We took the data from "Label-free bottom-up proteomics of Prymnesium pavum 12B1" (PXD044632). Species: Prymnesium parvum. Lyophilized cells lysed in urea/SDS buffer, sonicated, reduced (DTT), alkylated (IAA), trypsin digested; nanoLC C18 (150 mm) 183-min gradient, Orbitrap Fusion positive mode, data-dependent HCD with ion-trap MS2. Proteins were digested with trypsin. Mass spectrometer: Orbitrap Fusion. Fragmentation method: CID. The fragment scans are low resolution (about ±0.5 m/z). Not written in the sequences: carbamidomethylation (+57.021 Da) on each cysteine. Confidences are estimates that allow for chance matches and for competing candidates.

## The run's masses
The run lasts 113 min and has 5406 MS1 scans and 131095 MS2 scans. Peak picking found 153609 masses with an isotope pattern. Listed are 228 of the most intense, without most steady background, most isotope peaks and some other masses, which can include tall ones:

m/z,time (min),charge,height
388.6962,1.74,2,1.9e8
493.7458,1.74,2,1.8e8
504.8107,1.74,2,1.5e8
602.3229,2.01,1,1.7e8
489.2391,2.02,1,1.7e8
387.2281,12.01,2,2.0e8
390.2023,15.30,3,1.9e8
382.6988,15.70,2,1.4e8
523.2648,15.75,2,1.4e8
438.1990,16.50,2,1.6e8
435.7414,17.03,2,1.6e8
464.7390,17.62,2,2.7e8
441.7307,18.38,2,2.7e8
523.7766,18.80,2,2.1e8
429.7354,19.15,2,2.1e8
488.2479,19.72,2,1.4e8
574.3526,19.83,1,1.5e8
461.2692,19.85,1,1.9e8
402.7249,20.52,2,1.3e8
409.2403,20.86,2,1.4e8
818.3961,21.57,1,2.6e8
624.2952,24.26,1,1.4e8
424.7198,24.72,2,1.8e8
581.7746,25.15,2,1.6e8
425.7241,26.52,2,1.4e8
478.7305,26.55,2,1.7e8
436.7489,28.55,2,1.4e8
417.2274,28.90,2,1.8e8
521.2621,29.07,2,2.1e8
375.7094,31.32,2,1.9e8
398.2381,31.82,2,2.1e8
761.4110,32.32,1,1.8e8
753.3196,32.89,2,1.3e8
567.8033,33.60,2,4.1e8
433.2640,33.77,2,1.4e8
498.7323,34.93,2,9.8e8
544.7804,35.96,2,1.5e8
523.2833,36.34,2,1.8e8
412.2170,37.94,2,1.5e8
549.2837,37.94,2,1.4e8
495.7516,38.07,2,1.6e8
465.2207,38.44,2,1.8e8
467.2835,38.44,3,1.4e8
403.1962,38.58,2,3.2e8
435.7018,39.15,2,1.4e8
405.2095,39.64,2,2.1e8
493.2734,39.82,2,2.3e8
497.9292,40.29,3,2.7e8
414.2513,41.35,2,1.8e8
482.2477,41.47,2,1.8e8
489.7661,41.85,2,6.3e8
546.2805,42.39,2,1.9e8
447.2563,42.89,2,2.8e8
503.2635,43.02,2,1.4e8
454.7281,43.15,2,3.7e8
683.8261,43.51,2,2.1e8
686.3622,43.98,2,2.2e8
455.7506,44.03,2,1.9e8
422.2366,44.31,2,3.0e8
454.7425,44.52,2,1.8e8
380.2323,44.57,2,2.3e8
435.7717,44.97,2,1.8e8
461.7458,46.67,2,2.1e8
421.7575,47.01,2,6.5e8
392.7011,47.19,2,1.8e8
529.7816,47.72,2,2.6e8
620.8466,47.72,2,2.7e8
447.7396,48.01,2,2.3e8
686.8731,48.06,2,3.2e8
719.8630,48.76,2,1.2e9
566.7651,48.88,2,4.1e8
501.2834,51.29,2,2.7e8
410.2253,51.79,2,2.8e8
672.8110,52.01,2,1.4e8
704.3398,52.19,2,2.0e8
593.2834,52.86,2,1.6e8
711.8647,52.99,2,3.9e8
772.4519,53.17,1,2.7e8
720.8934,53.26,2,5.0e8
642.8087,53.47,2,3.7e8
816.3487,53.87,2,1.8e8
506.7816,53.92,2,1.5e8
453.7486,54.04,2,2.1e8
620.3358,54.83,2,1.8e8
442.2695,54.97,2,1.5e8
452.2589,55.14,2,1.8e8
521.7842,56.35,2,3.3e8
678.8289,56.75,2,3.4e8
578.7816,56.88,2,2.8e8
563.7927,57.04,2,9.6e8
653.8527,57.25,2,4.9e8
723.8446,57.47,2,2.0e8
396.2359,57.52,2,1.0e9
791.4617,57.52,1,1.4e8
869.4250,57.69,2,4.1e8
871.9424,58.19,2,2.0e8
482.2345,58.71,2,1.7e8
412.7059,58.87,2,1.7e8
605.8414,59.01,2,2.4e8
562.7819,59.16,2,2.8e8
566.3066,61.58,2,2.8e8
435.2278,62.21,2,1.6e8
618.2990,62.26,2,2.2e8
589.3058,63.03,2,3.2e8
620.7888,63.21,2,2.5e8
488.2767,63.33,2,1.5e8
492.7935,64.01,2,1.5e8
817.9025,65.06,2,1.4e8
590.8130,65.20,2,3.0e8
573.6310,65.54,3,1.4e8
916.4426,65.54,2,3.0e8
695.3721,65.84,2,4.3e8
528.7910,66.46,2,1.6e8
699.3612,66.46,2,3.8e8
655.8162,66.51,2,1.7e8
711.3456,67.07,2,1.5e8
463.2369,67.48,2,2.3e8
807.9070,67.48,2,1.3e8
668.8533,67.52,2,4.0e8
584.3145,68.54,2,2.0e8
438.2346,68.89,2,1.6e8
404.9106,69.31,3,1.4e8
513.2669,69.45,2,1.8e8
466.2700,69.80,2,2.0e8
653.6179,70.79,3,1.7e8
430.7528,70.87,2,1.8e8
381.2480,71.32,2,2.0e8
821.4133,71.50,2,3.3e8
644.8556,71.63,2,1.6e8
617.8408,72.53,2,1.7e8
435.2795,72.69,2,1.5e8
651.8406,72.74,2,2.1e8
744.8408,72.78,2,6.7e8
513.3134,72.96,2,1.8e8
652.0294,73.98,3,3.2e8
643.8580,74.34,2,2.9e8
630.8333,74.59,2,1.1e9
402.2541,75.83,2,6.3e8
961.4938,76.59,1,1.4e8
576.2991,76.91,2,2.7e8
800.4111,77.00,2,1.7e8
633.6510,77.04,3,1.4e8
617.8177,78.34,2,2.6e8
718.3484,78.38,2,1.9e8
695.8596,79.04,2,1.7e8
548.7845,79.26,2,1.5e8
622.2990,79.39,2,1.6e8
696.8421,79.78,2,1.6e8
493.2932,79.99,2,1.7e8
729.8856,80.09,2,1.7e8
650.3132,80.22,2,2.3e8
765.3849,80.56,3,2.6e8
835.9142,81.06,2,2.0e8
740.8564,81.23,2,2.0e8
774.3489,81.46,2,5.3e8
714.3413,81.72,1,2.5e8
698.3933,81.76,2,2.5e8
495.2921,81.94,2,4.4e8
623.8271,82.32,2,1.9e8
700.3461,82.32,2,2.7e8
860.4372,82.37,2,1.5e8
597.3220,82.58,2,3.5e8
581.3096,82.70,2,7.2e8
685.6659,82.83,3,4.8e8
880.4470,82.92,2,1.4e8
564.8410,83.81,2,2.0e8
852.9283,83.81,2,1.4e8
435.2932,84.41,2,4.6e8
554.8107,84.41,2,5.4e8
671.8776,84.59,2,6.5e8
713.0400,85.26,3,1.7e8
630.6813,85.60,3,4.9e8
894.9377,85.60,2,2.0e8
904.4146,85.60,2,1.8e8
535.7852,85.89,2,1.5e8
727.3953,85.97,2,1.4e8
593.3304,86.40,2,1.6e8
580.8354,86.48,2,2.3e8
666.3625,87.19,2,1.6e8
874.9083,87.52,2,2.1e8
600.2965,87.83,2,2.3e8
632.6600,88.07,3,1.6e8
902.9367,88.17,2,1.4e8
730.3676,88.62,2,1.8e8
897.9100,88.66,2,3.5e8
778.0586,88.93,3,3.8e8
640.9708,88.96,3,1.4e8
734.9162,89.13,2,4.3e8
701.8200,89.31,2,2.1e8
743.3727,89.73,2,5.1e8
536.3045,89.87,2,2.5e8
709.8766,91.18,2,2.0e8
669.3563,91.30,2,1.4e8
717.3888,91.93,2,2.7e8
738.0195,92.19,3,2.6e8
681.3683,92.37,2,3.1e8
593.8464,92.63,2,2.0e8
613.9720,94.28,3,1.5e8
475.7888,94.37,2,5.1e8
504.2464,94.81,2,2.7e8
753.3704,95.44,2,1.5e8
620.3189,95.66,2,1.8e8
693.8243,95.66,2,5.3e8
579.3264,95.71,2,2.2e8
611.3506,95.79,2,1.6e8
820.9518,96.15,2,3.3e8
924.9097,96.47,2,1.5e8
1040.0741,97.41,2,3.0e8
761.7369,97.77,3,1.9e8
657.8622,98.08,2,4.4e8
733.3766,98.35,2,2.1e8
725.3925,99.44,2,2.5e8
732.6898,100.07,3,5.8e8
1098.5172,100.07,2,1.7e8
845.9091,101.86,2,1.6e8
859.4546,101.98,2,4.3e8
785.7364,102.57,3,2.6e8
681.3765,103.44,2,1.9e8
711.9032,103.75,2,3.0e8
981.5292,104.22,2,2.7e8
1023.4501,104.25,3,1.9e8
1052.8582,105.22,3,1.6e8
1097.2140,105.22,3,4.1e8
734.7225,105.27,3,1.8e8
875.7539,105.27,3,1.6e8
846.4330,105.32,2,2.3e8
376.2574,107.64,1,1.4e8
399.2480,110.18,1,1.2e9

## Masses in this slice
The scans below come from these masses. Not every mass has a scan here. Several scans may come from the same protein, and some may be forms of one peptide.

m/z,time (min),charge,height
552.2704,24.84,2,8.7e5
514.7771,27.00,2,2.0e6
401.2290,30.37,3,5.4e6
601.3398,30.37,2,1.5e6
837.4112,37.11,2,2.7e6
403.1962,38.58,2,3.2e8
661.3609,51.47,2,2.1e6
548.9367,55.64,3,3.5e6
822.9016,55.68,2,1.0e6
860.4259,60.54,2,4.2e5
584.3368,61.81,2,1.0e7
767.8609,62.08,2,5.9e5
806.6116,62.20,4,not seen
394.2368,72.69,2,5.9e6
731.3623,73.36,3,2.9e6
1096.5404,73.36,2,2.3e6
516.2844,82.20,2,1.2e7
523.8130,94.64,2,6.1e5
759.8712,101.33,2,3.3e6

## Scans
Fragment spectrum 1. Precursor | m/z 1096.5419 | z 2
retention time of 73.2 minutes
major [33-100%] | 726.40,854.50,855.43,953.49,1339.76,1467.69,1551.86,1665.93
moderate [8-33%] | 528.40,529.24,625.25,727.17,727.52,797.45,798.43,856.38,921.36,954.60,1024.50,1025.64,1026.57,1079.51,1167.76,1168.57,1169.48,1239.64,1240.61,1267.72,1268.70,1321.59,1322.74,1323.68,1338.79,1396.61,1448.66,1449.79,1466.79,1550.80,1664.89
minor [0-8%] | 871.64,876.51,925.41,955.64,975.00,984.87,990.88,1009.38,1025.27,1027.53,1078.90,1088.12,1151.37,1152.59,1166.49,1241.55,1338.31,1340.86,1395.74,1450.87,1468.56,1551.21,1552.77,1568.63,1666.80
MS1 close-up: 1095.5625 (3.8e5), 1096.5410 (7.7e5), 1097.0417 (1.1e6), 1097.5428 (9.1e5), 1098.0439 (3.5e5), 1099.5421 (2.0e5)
Top hit: AAAWQNPDATAAAVGAPTPQQR 99%
Protein: PDZ domain-containing protein (AB1Y20_008294, A0AB34ITX8)
Assignments:
528.40: y4+ or b5+
625.25: b6-NH3+
726.40: y6+
797.45: y7+
854.50: y8+ or b8+
925.41: b9+
953.49: y9+
954.60: y9+ isotope
1009.38: b10-NH3+
1024.50: y10+
1079.51: b11-H2O+
1166.49: y12+
1239.64: b13+
1240.61: b13+ isotope
1267.72: y13+
1268.70: y13+ isotope
1321.59: b14-NH3+
1322.74: b14-NH3+ isotope
1338.79: y14+ or b14+
1395.74: b15+
1448.66: b16-H2O+
1449.79: b16-NH3+
1450.87: b16-NH3+ isotope
1466.79: b16+
1550.80: y16+
1664.89: y17+ or b18+

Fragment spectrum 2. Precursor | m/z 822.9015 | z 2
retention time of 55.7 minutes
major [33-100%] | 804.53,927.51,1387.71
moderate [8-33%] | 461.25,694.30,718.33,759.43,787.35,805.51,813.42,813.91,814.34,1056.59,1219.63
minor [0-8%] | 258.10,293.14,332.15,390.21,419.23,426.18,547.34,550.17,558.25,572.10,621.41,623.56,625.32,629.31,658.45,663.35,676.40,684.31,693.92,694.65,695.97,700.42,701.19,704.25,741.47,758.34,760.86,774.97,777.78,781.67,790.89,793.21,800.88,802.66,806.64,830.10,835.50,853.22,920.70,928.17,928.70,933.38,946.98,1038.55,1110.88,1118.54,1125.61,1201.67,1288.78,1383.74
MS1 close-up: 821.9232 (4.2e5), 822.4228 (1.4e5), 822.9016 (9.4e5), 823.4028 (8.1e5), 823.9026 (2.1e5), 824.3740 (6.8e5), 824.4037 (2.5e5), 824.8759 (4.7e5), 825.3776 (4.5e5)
Top hit: KEPAYEPAPNEIMR 99%
Protein: PDZ domain-containing protein (AB1Y20_008294, A0AB34ITX8)
Assignments:
258.10: b2+
419.23: y3+
426.18: b4+
694.30: y12++
700.42: b6-H2O+
718.33: b6+
741.47: y6-H2O+
759.43: y6+
787.35: a7+
813.42: y7-NH3+
813.91: prec-H2O++
927.51: y8+
1038.55: y9-H2O+
1056.59: y9+
1201.67: y10-H2O+
1219.63: y10+
1387.71: y12+

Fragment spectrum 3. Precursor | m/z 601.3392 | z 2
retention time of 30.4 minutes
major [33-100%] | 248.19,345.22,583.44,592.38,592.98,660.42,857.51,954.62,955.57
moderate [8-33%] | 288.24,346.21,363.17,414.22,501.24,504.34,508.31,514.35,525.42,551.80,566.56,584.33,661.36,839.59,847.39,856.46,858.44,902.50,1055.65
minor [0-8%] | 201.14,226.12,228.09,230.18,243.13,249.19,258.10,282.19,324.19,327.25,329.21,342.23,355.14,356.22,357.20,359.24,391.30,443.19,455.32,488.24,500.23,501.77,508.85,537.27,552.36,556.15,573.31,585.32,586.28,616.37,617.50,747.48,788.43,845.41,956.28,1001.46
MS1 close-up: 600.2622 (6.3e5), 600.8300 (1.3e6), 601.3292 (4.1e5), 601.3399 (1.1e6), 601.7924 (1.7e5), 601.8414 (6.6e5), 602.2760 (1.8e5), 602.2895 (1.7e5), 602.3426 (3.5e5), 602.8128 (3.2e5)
Top hit: VSLNKPTVDTK 99%
Protein: PDZ domain-containing protein (AB1Y20_008294, A0AB34ITX8)
Assignments:
230.18: y2-H2O+
248.19: y2+
345.22: y3-H2O+
363.17: y3+
414.22: b4+
508.31: y9++
514.35: a5+
525.42: b5-NH3+
551.80: y10++
592.38: prec-H2O++
660.42: y6+
661.36: y6+ isotope
788.43: y7+
839.59: b8+
902.50: y8+
954.62: b9+
955.57: b9+ isotope
1055.65: b10+

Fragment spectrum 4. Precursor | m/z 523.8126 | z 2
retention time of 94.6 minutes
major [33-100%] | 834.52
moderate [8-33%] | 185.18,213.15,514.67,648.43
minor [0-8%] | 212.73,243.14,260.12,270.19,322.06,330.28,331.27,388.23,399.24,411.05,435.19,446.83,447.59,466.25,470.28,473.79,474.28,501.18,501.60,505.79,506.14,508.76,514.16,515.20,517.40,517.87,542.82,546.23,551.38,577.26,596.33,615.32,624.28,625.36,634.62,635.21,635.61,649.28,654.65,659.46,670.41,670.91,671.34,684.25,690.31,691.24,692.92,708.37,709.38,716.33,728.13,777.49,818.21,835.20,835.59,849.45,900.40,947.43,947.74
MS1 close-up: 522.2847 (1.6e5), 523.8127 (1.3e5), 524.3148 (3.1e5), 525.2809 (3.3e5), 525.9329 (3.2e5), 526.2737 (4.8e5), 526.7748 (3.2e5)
Top hit: VLGEFLGALK 99%
Protein: Uncharacterized protein (AB1Y20_003522, A0AB34J5I8)
Assignments:
185.18: a2+
213.15: b2+
260.12: y2+
270.19: b3+
388.23: y4+
399.24: b4+
474.28: y9++
514.67: prec-H2O++
546.23: b5+
648.43: y6+
649.28: y6+ isotope
659.46: b6+
716.33: b7+
777.49: y7+
834.52: y8+
947.43: y9+

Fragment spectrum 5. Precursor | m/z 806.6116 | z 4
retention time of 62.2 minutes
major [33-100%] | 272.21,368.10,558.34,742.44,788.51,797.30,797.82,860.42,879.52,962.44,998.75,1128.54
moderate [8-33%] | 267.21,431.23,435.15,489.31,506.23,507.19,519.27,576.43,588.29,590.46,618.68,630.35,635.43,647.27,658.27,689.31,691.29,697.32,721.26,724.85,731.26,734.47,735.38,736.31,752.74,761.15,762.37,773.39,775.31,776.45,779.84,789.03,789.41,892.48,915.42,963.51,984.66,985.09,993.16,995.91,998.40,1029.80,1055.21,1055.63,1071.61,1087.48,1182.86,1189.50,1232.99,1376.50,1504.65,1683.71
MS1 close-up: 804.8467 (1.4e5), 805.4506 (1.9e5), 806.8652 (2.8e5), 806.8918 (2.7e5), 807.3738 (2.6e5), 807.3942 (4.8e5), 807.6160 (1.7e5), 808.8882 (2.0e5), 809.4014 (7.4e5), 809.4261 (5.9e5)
Top hit: MVEEVMSRPETSQPDDQVYRPSM[Oxidation]AGDPR 90%
Protein: PDZ domain-containing protein (AB1Y20_008294, A0AB34ITX8)
Assignments:
272.21: y2+
489.31: b4+
588.29: b5+
691.29: a6+
731.26: y7-H2O+
860.42: y15++
879.52: y23+++
962.44: b8+
963.51: b8+ isotope
985.09: b26+++
998.75: y26+++
1029.80: b18++
1189.50: b20++
1376.50: b12+
1504.65: b13+

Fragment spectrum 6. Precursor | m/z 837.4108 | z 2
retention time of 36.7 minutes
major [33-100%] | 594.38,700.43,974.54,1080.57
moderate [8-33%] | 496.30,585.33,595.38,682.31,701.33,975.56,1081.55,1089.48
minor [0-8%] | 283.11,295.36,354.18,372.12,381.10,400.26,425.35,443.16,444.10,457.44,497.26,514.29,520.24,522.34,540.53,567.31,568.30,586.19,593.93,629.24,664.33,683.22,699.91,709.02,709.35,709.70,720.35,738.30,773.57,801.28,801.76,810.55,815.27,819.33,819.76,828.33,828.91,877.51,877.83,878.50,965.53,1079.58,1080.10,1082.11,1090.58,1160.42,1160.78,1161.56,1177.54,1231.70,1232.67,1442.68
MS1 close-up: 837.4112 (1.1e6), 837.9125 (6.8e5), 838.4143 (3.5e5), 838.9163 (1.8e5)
Top hit: GAATAAAADPPADPPPAGR 99%
Protein: PDZ domain-containing protein (AB1Y20_008294, A0AB34ITX8)
Assignments:
372.12: b5+
443.16: b6+
496.30: b7-H2O+
514.29: b7+
567.31: b8-H2O+
568.30: b8-H2O+ isotope
585.33: b8+
586.19: b8+ isotope
594.38: y6+
595.38: y6+ isotope
682.31: b9-H2O+
683.22: b9-H2O+ isotope
700.43: b9+
701.33: b9+ isotope
709.35: y7+
828.33: prec-H2O++
877.51: y9+
965.53: b12+
974.54: y10+
975.56: y10+ isotope
1080.57: b13+
1081.55: b13+ isotope
1089.48: y11+
1090.58: y11+ isotope
1160.78: y12+
1177.54: b14+
1231.70: y13+
1232.67: y13+ isotope

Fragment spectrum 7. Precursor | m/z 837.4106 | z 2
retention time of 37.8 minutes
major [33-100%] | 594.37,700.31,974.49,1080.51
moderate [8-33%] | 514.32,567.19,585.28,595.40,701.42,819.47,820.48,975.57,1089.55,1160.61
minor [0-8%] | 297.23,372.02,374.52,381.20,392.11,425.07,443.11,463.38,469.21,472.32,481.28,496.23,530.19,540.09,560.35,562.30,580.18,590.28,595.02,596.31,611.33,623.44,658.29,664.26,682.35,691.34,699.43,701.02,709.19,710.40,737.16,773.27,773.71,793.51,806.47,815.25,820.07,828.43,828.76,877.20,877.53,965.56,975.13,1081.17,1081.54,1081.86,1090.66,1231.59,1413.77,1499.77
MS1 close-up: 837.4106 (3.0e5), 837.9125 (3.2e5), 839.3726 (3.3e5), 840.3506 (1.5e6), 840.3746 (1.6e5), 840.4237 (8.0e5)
Same precursor as scan 6. Shared peaks include that scan's b12+, b13+, y6+, y9+, y10+, y11+, y12+ and y13+.
Top hit: GAATAAAADPPADPPPAGR 99%
Protein: PDZ domain-containing protein (AB1Y20_008294, A0AB34ITX8)
Assignments:
443.11: b6+
496.23: b7-H2O+
514.32: b7+
567.19: b8-H2O+
585.28: b8+
594.37: y6+
682.35: b9-H2O+
691.34: y7-H2O+
700.31: b9+
828.43: prec-H2O++
877.53: y9+
965.56: b12+
974.49: y10+
1080.51: b13+
1089.55: y11+
1090.66: y11+ isotope
1160.61: y12+
1231.59: y13+
1499.77: b18+

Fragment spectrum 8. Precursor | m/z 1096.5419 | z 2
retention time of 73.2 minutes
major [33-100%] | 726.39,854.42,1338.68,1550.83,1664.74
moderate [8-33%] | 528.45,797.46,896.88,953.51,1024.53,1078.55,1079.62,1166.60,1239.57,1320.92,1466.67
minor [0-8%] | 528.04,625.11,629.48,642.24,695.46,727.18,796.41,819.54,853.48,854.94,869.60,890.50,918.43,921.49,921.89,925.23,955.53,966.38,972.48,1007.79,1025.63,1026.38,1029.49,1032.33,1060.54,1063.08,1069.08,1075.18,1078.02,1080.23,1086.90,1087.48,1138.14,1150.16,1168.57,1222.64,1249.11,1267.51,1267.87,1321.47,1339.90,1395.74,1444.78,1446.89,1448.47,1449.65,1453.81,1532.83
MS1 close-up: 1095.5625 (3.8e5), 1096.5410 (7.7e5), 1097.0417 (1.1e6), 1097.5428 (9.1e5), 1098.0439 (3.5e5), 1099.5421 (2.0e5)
The same precursor as scan 1 and at about the same time. Recurring here: that scan's b15+, b16+, y6+, y7+, y9+, y10+, y12+ and y16+.
Top hit: AAAWQNPDATAAAVGAPTPQQR 99%
Protein: PDZ domain-containing protein (AB1Y20_008294, A0AB34ITX8)
Assignments:
528.45: y4+ or b5+
642.24: b6+
726.39: y6+
797.46: y7+
854.42: y8+ or b8+
896.88: y18++
953.51: y9+
1024.53: y10+
1026.38: b10+
1078.55: y11-NH3+
1079.62: y11-NH3+ isotope
1166.60: y12+
1168.57: b12+
1222.64: b13-NH3+
1239.57: b13+
1338.68: y14+
1395.74: b15+
1449.65: b16-NH3+
1453.81: y15+
1466.67: b16+
1532.83: y16-H2O+
1550.83: y16+
1664.74: y17+

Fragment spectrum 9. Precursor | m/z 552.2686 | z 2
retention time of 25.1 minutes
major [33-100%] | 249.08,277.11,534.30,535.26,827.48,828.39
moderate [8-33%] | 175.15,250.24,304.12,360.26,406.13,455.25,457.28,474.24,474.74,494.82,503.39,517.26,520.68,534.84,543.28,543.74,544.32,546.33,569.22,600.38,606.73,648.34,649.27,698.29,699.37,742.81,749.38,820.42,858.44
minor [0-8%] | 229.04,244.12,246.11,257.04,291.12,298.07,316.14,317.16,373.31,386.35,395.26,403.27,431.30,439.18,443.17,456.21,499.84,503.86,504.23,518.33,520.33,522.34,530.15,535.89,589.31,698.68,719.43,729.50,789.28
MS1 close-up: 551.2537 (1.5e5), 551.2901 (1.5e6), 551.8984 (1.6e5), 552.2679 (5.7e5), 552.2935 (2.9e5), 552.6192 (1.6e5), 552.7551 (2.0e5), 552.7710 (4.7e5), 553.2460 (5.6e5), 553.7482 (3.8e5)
Top hit: YIEENPNPK 99%
Protein: Anaphase-promoting complex subunit 4 WD40 domain-containing protein (AB1Y20_016554, A0AB34IA41)
Assignments:
244.12: y2+
249.08: a2+
277.11: b2+
406.13: b3+
455.25: y4+
456.21: y4+ isotope
517.26: b4-H2O+
518.33: b4-H2O+ isotope
543.28: prec-H2O++
569.22: y5+
649.27: b5+
698.29: y6+
827.48: y7+
828.39: y7+ isotope

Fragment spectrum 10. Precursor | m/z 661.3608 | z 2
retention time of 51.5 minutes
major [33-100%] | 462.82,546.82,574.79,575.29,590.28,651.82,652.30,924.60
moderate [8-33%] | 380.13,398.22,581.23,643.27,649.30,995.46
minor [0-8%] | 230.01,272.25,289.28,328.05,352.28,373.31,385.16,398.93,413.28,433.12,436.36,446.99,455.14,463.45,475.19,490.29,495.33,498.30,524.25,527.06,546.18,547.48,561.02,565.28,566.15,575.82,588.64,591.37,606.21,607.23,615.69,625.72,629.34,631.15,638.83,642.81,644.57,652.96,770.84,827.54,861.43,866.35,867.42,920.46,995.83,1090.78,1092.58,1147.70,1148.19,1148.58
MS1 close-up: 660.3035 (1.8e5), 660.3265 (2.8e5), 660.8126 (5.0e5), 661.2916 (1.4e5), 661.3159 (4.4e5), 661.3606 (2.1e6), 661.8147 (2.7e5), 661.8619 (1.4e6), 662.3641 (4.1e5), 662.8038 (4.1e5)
Top hit: AASPAPPAAASLAAR 99%
Protein: PDZ domain-containing protein (AB1Y20_008294, A0AB34ITX8)
Assignments:
230.01: b3+
380.13: b5-H2O+
398.22: b5+
413.28: y4-NH3+
462.82: y10++
495.33: b6+
546.82: y12++
581.23: y13-H2O++
590.28: y13++
652.30: prec-H2O++
827.54: y9+
924.60: y10+
995.46: y11+
1092.58: y12+
1147.70: b14+

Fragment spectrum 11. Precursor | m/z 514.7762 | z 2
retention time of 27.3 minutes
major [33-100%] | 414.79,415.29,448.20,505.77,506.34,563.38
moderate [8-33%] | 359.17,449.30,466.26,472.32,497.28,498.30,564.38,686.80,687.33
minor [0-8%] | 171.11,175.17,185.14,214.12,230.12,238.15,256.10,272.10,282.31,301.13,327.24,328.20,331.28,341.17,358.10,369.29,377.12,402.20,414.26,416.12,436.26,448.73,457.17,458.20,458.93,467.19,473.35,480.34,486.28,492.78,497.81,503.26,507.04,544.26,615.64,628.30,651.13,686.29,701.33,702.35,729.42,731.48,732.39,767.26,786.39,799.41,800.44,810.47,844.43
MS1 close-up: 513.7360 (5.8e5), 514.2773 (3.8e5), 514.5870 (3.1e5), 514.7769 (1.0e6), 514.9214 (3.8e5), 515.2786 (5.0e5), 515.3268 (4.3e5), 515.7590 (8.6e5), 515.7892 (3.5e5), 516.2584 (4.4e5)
Top hit: EAPPAPPPPR 98%
Protein: PDZ domain-containing protein (AB1Y20_008294, A0AB34ITX8)
Assignments:
175.17: y1+
369.29: y3+
414.79: y8++
448.20: b5-H2O+ or y4-H2O+
466.26: b5+ or y4+
505.77: prec-H2O++
563.38: y5+
564.38: y5+ isotope
729.42: a8+
731.48: y7+

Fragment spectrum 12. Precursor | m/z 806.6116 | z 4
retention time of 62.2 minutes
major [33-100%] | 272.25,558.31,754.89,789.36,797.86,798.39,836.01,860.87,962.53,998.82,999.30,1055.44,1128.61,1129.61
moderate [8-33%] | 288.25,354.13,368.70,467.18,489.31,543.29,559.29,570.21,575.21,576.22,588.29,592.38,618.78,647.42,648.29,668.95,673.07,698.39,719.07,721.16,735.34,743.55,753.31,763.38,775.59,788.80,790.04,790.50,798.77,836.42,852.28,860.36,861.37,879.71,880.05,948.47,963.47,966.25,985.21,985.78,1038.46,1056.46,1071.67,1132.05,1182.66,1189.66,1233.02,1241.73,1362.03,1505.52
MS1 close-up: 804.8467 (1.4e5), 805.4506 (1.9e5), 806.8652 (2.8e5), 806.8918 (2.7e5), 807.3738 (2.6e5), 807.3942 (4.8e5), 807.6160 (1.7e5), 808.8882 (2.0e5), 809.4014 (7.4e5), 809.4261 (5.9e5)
The same precursor as scan 5 and at about the same time. Recurring here: that scan's b4+, b5+, b8+, b20++, y2+, y15++, y23+++ and y26+++.
Top hit: MVEEVMSRPETSQPDDQVYRPSM[Oxidation]AGDPR 60%; else MVEEVM[Oxidation]SRPETSQPDDQVYRPSMAGDPR 20%
The fragments leave the site open.
Protein: PDZ domain-containing protein (AB1Y20_008294, A0AB34ITX8), if the peptide is right
Assignments, taking the likeliest candidate:
272.25: y2+
489.31: b4+
588.29: b5+
836.01: y22+++
860.87: y15++
879.71: y23+++
962.53: b8+
963.47: b8+ isotope
998.82: y26+++
1189.66: b20++

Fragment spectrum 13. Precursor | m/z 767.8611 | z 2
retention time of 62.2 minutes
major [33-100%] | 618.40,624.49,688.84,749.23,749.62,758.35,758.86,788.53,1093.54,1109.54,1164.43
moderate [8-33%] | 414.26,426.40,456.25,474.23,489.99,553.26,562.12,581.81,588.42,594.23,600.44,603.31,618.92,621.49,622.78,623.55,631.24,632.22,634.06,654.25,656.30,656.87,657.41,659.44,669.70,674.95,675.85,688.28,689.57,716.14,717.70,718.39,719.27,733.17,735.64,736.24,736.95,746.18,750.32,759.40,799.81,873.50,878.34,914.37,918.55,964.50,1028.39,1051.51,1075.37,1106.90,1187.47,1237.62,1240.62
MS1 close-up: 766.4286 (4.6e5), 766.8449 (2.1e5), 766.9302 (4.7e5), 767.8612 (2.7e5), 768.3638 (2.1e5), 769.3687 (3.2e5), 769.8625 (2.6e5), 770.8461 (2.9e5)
Top hit: LSAVAEDLDETSER 90%
Protein: STAS domain-containing protein (AB1Y20_006440, A0AB34IXH6)
Assignments:
414.26: a5+
553.26: b6-H2O+
603.31: y5-H2O+
718.39: y6-H2O+
719.27: y6-H2O+ isotope
736.24: y6+
758.86: prec-H2O++
914.37: b9+
964.50: y8+
1093.54: y9+
1164.43: y10+

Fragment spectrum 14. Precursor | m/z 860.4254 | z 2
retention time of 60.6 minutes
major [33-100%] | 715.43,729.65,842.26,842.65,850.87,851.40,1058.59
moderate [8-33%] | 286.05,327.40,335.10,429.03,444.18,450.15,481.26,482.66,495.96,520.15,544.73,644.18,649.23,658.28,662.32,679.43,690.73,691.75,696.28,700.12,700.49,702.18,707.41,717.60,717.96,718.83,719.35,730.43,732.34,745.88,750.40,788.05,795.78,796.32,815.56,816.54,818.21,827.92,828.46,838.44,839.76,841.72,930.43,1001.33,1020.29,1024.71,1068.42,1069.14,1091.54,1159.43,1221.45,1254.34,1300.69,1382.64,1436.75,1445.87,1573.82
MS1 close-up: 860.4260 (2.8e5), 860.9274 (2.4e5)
Top hit: ALVSQYGADDPTGAVQK 99%
Protein: Uncharacterized protein (AB1Y20_022590, A0AB34JJF1)
Assignments:
481.26: b5-H2O+
662.32: b6+
700.49: y7+
718.83: y14++
719.35: b7+
815.56: y8+
851.40: prec-H2O++
930.43: y9+
1001.33: y10+
1058.59: y11+
1221.45: y12+
1436.75: y14+
1445.87: b15+
1573.82: b16+

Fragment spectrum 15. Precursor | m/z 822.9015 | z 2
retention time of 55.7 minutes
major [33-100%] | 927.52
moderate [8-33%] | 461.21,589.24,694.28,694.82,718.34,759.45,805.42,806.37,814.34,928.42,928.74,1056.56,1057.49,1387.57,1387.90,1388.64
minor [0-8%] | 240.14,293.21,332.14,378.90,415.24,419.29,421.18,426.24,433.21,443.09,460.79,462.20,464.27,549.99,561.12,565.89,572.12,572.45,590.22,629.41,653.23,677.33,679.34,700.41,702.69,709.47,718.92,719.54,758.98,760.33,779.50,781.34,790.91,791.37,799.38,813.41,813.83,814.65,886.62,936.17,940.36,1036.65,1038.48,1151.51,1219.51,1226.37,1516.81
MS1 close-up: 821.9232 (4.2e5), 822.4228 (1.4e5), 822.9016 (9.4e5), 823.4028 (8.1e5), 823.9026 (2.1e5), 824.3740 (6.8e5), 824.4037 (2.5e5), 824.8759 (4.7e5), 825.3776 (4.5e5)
Same precursor as scan 2 and at about the same time. Recurring here: that scan's b6+, y3+, y6+, y8+, y9+, y10+, y12+ and y12++.
Top hit: KEPAYEPAPNEIMR 99%
Protein: PDZ domain-containing protein (AB1Y20_008294, A0AB34ITX8)
Assignments:
240.14: b2-H2O+
419.29: y3+
426.24: b4+
464.27: y8++
572.45: b5-NH3+
589.24: b5+
590.22: b5+ isotope
694.28: y12++
700.41: b6-H2O+
718.34: b6+
758.98: y13++
759.45: y6+
760.33: y6+ isotope
813.41: y7-NH3+
886.62: b8+
927.52: y8+
928.42: y8+ isotope
1038.48: y9-H2O+
1056.56: y9+
1057.49: y9+ isotope
1219.51: y10+
1387.57: y12+
1516.81: y13+

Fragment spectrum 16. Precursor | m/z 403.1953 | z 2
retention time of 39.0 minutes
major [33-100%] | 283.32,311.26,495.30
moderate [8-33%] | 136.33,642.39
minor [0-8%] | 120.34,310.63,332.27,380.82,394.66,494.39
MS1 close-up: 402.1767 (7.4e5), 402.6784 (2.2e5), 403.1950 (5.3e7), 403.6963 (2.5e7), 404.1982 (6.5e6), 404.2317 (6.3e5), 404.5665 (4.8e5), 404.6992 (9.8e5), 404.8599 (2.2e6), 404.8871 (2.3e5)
Top hit: QM[Oxidation]PTGGAK 50%
Protein: Proteasome activator complex subunit 4 C-terminal domain-containing protein (AB1Y20_019861, A0AB34JT07), if the peptide is right
Assignments:
332.27: y4+
642.39: b7-NH3+

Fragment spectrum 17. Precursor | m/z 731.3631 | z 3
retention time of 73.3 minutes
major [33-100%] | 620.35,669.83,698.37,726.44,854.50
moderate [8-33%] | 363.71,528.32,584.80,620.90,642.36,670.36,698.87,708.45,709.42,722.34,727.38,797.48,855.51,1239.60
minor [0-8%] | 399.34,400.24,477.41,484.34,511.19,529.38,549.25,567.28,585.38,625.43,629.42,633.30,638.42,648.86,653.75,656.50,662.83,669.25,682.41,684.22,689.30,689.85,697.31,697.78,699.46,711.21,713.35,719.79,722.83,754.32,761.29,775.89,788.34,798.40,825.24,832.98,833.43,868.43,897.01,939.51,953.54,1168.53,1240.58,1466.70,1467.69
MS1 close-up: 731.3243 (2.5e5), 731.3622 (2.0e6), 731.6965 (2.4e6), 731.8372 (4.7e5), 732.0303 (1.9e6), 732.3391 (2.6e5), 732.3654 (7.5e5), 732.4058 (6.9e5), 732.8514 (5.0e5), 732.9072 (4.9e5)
The same neutral mass as scan 1, at another charge and at about the same time. The peaks in common include that scan's b13+, b16+, y6+, y7+ and y9+.
Top hit: AAAWQNPDATAAAVGAPTPQQR 90%
Protein: PDZ domain-containing protein (AB1Y20_008294, A0AB34ITX8)
Assignments:
363.71: y6++
399.34: y7++
477.41: y9++
528.32: y4+ or b5+
584.80: b12++
620.35: b13++
629.42: y5+
642.36: b6+
669.83: b14++ or y14++
698.37: b15++
708.45: y6-H2O+
722.34: b7-NH3+
726.44: y6+
775.89: y16++
797.48: y7+
798.40: y7+ isotope
854.50: y8+
855.51: y8+ isotope
897.01: y18++
953.54: y9+
1168.53: b12+
1239.60: b13+
1240.58: b13+ isotope
1466.70: b16+
1467.69: b16+ isotope

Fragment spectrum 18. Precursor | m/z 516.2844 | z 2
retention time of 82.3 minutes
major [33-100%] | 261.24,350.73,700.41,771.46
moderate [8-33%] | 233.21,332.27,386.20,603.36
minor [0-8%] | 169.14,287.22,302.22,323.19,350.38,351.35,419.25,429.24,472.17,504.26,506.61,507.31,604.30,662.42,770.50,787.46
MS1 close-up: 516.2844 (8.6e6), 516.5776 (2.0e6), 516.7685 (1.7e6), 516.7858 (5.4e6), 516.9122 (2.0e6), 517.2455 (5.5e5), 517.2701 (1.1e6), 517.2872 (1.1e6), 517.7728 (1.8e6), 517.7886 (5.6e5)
Top hit: FLAPPSPFR 99%
Protein: PDZ domain-containing protein (AB1Y20_008294, A0AB34ITX8)
Assignments:
233.21: a2+
261.24: b2+
332.27: b3+
350.73: y6++
386.20: y7++
419.25: y3+
429.24: b4+
507.31: prec-H2O++
603.36: y5+
604.30: y5+ isotope
700.41: y6+
771.46: y7+

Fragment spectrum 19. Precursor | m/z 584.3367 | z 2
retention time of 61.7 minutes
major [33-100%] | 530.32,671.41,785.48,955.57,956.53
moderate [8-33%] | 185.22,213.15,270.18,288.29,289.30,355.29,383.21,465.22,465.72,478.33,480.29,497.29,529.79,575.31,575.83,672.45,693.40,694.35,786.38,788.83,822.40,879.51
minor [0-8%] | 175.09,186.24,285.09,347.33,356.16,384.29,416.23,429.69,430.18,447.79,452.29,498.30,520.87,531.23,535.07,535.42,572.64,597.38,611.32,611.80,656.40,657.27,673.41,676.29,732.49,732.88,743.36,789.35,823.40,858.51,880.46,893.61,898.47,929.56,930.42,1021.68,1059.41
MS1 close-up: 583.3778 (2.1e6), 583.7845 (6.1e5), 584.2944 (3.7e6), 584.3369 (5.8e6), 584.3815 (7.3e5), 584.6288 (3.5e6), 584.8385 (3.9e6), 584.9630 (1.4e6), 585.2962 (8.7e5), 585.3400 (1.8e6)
Top hit: VIGLNPEGVAAK 99%
Protein: PDZ domain-containing protein (AB1Y20_008294, A0AB34ITX8)
Assignments:
185.22: a2+
213.15: b2+
270.18: b3+
289.30: y3+
355.29: a4+
383.21: b4+
478.33: y10++
480.29: b5-NH3+
497.29: b5+
498.30: b5+ isotope
575.31: prec-H2O++
671.41: y7+
672.45: y7+ isotope
785.48: y8+
786.38: y8+ isotope
879.51: b9+
898.47: y9+
955.57: y10+
956.53: y10+ isotope
1021.68: b11+

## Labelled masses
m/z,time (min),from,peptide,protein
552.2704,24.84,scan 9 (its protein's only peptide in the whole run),YIEENPNPK,Anaphase-promoting complex subunit 4 WD40 domain-containing protein (A0AB34IA41) (rests on one peptide)
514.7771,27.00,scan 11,EAPPAPPPPR,PDZ domain-containing protein (A0AB34ITX8)
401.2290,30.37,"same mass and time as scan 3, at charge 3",VSLNKPTVDTK,PDZ domain-containing protein (A0AB34ITX8)
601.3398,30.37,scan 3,VSLNKPTVDTK,PDZ domain-containing protein (A0AB34ITX8)
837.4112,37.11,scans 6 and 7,GAATAAAADPPADPPPAGR,PDZ domain-containing protein (A0AB34ITX8)
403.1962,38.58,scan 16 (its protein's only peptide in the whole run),QM[Oxidation]PTGGAK (uncertain),"Proteasome activator complex subunit 4 C-terminal domain-containing protein (A0AB34JT07), if the peptide is right (rests on one peptide)"
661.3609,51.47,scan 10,AASPAPPAAASLAAR,PDZ domain-containing protein (A0AB34ITX8)
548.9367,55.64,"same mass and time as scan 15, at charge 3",KEPAYEPAPNEIMR,PDZ domain-containing protein (A0AB34ITX8)
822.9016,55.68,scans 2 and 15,KEPAYEPAPNEIMR,PDZ domain-containing protein (A0AB34ITX8)
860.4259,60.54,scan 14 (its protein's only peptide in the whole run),ALVSQYGADDPTGAVQK,Uncharacterized protein (A0AB34JJF1) (rests on one peptide)
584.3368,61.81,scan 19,VIGLNPEGVAAK,PDZ domain-containing protein (A0AB34ITX8)
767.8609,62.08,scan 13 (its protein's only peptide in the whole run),LSAVAEDLDETSER,STAS domain-containing protein (A0AB34IXH6) (rests on one peptide)
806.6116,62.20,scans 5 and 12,MVEEVMSRPETSQPDDQVYRPSM[Oxidation]AGDPR,PDZ domain-containing protein (A0AB34ITX8)
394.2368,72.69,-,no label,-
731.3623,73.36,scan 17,AAAWQNPDATAAAVGAPTPQQR,PDZ domain-containing protein (A0AB34ITX8)
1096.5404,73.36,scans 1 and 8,AAAWQNPDATAAAVGAPTPQQR,PDZ domain-containing protein (A0AB34ITX8)
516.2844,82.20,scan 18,FLAPPSPFR,PDZ domain-containing protein (A0AB34ITX8)
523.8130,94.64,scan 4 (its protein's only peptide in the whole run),VLGEFLGALK,Uncharacterized protein (A0AB34J5I8) (rests on one peptide)
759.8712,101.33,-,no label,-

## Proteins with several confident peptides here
- Scans 1, 2, 3, 5, 6, 7, 8, 10, 11, 15, 17, 18 and 19: 9 peptides of PDZ domain-containing protein (AB1Y20_008294, A0AB34ITX8). These scans cover residues 71-110, 123-134, 308-358, 551-559 and 618-645 of its 718 residues. Scan 12 may belong here too.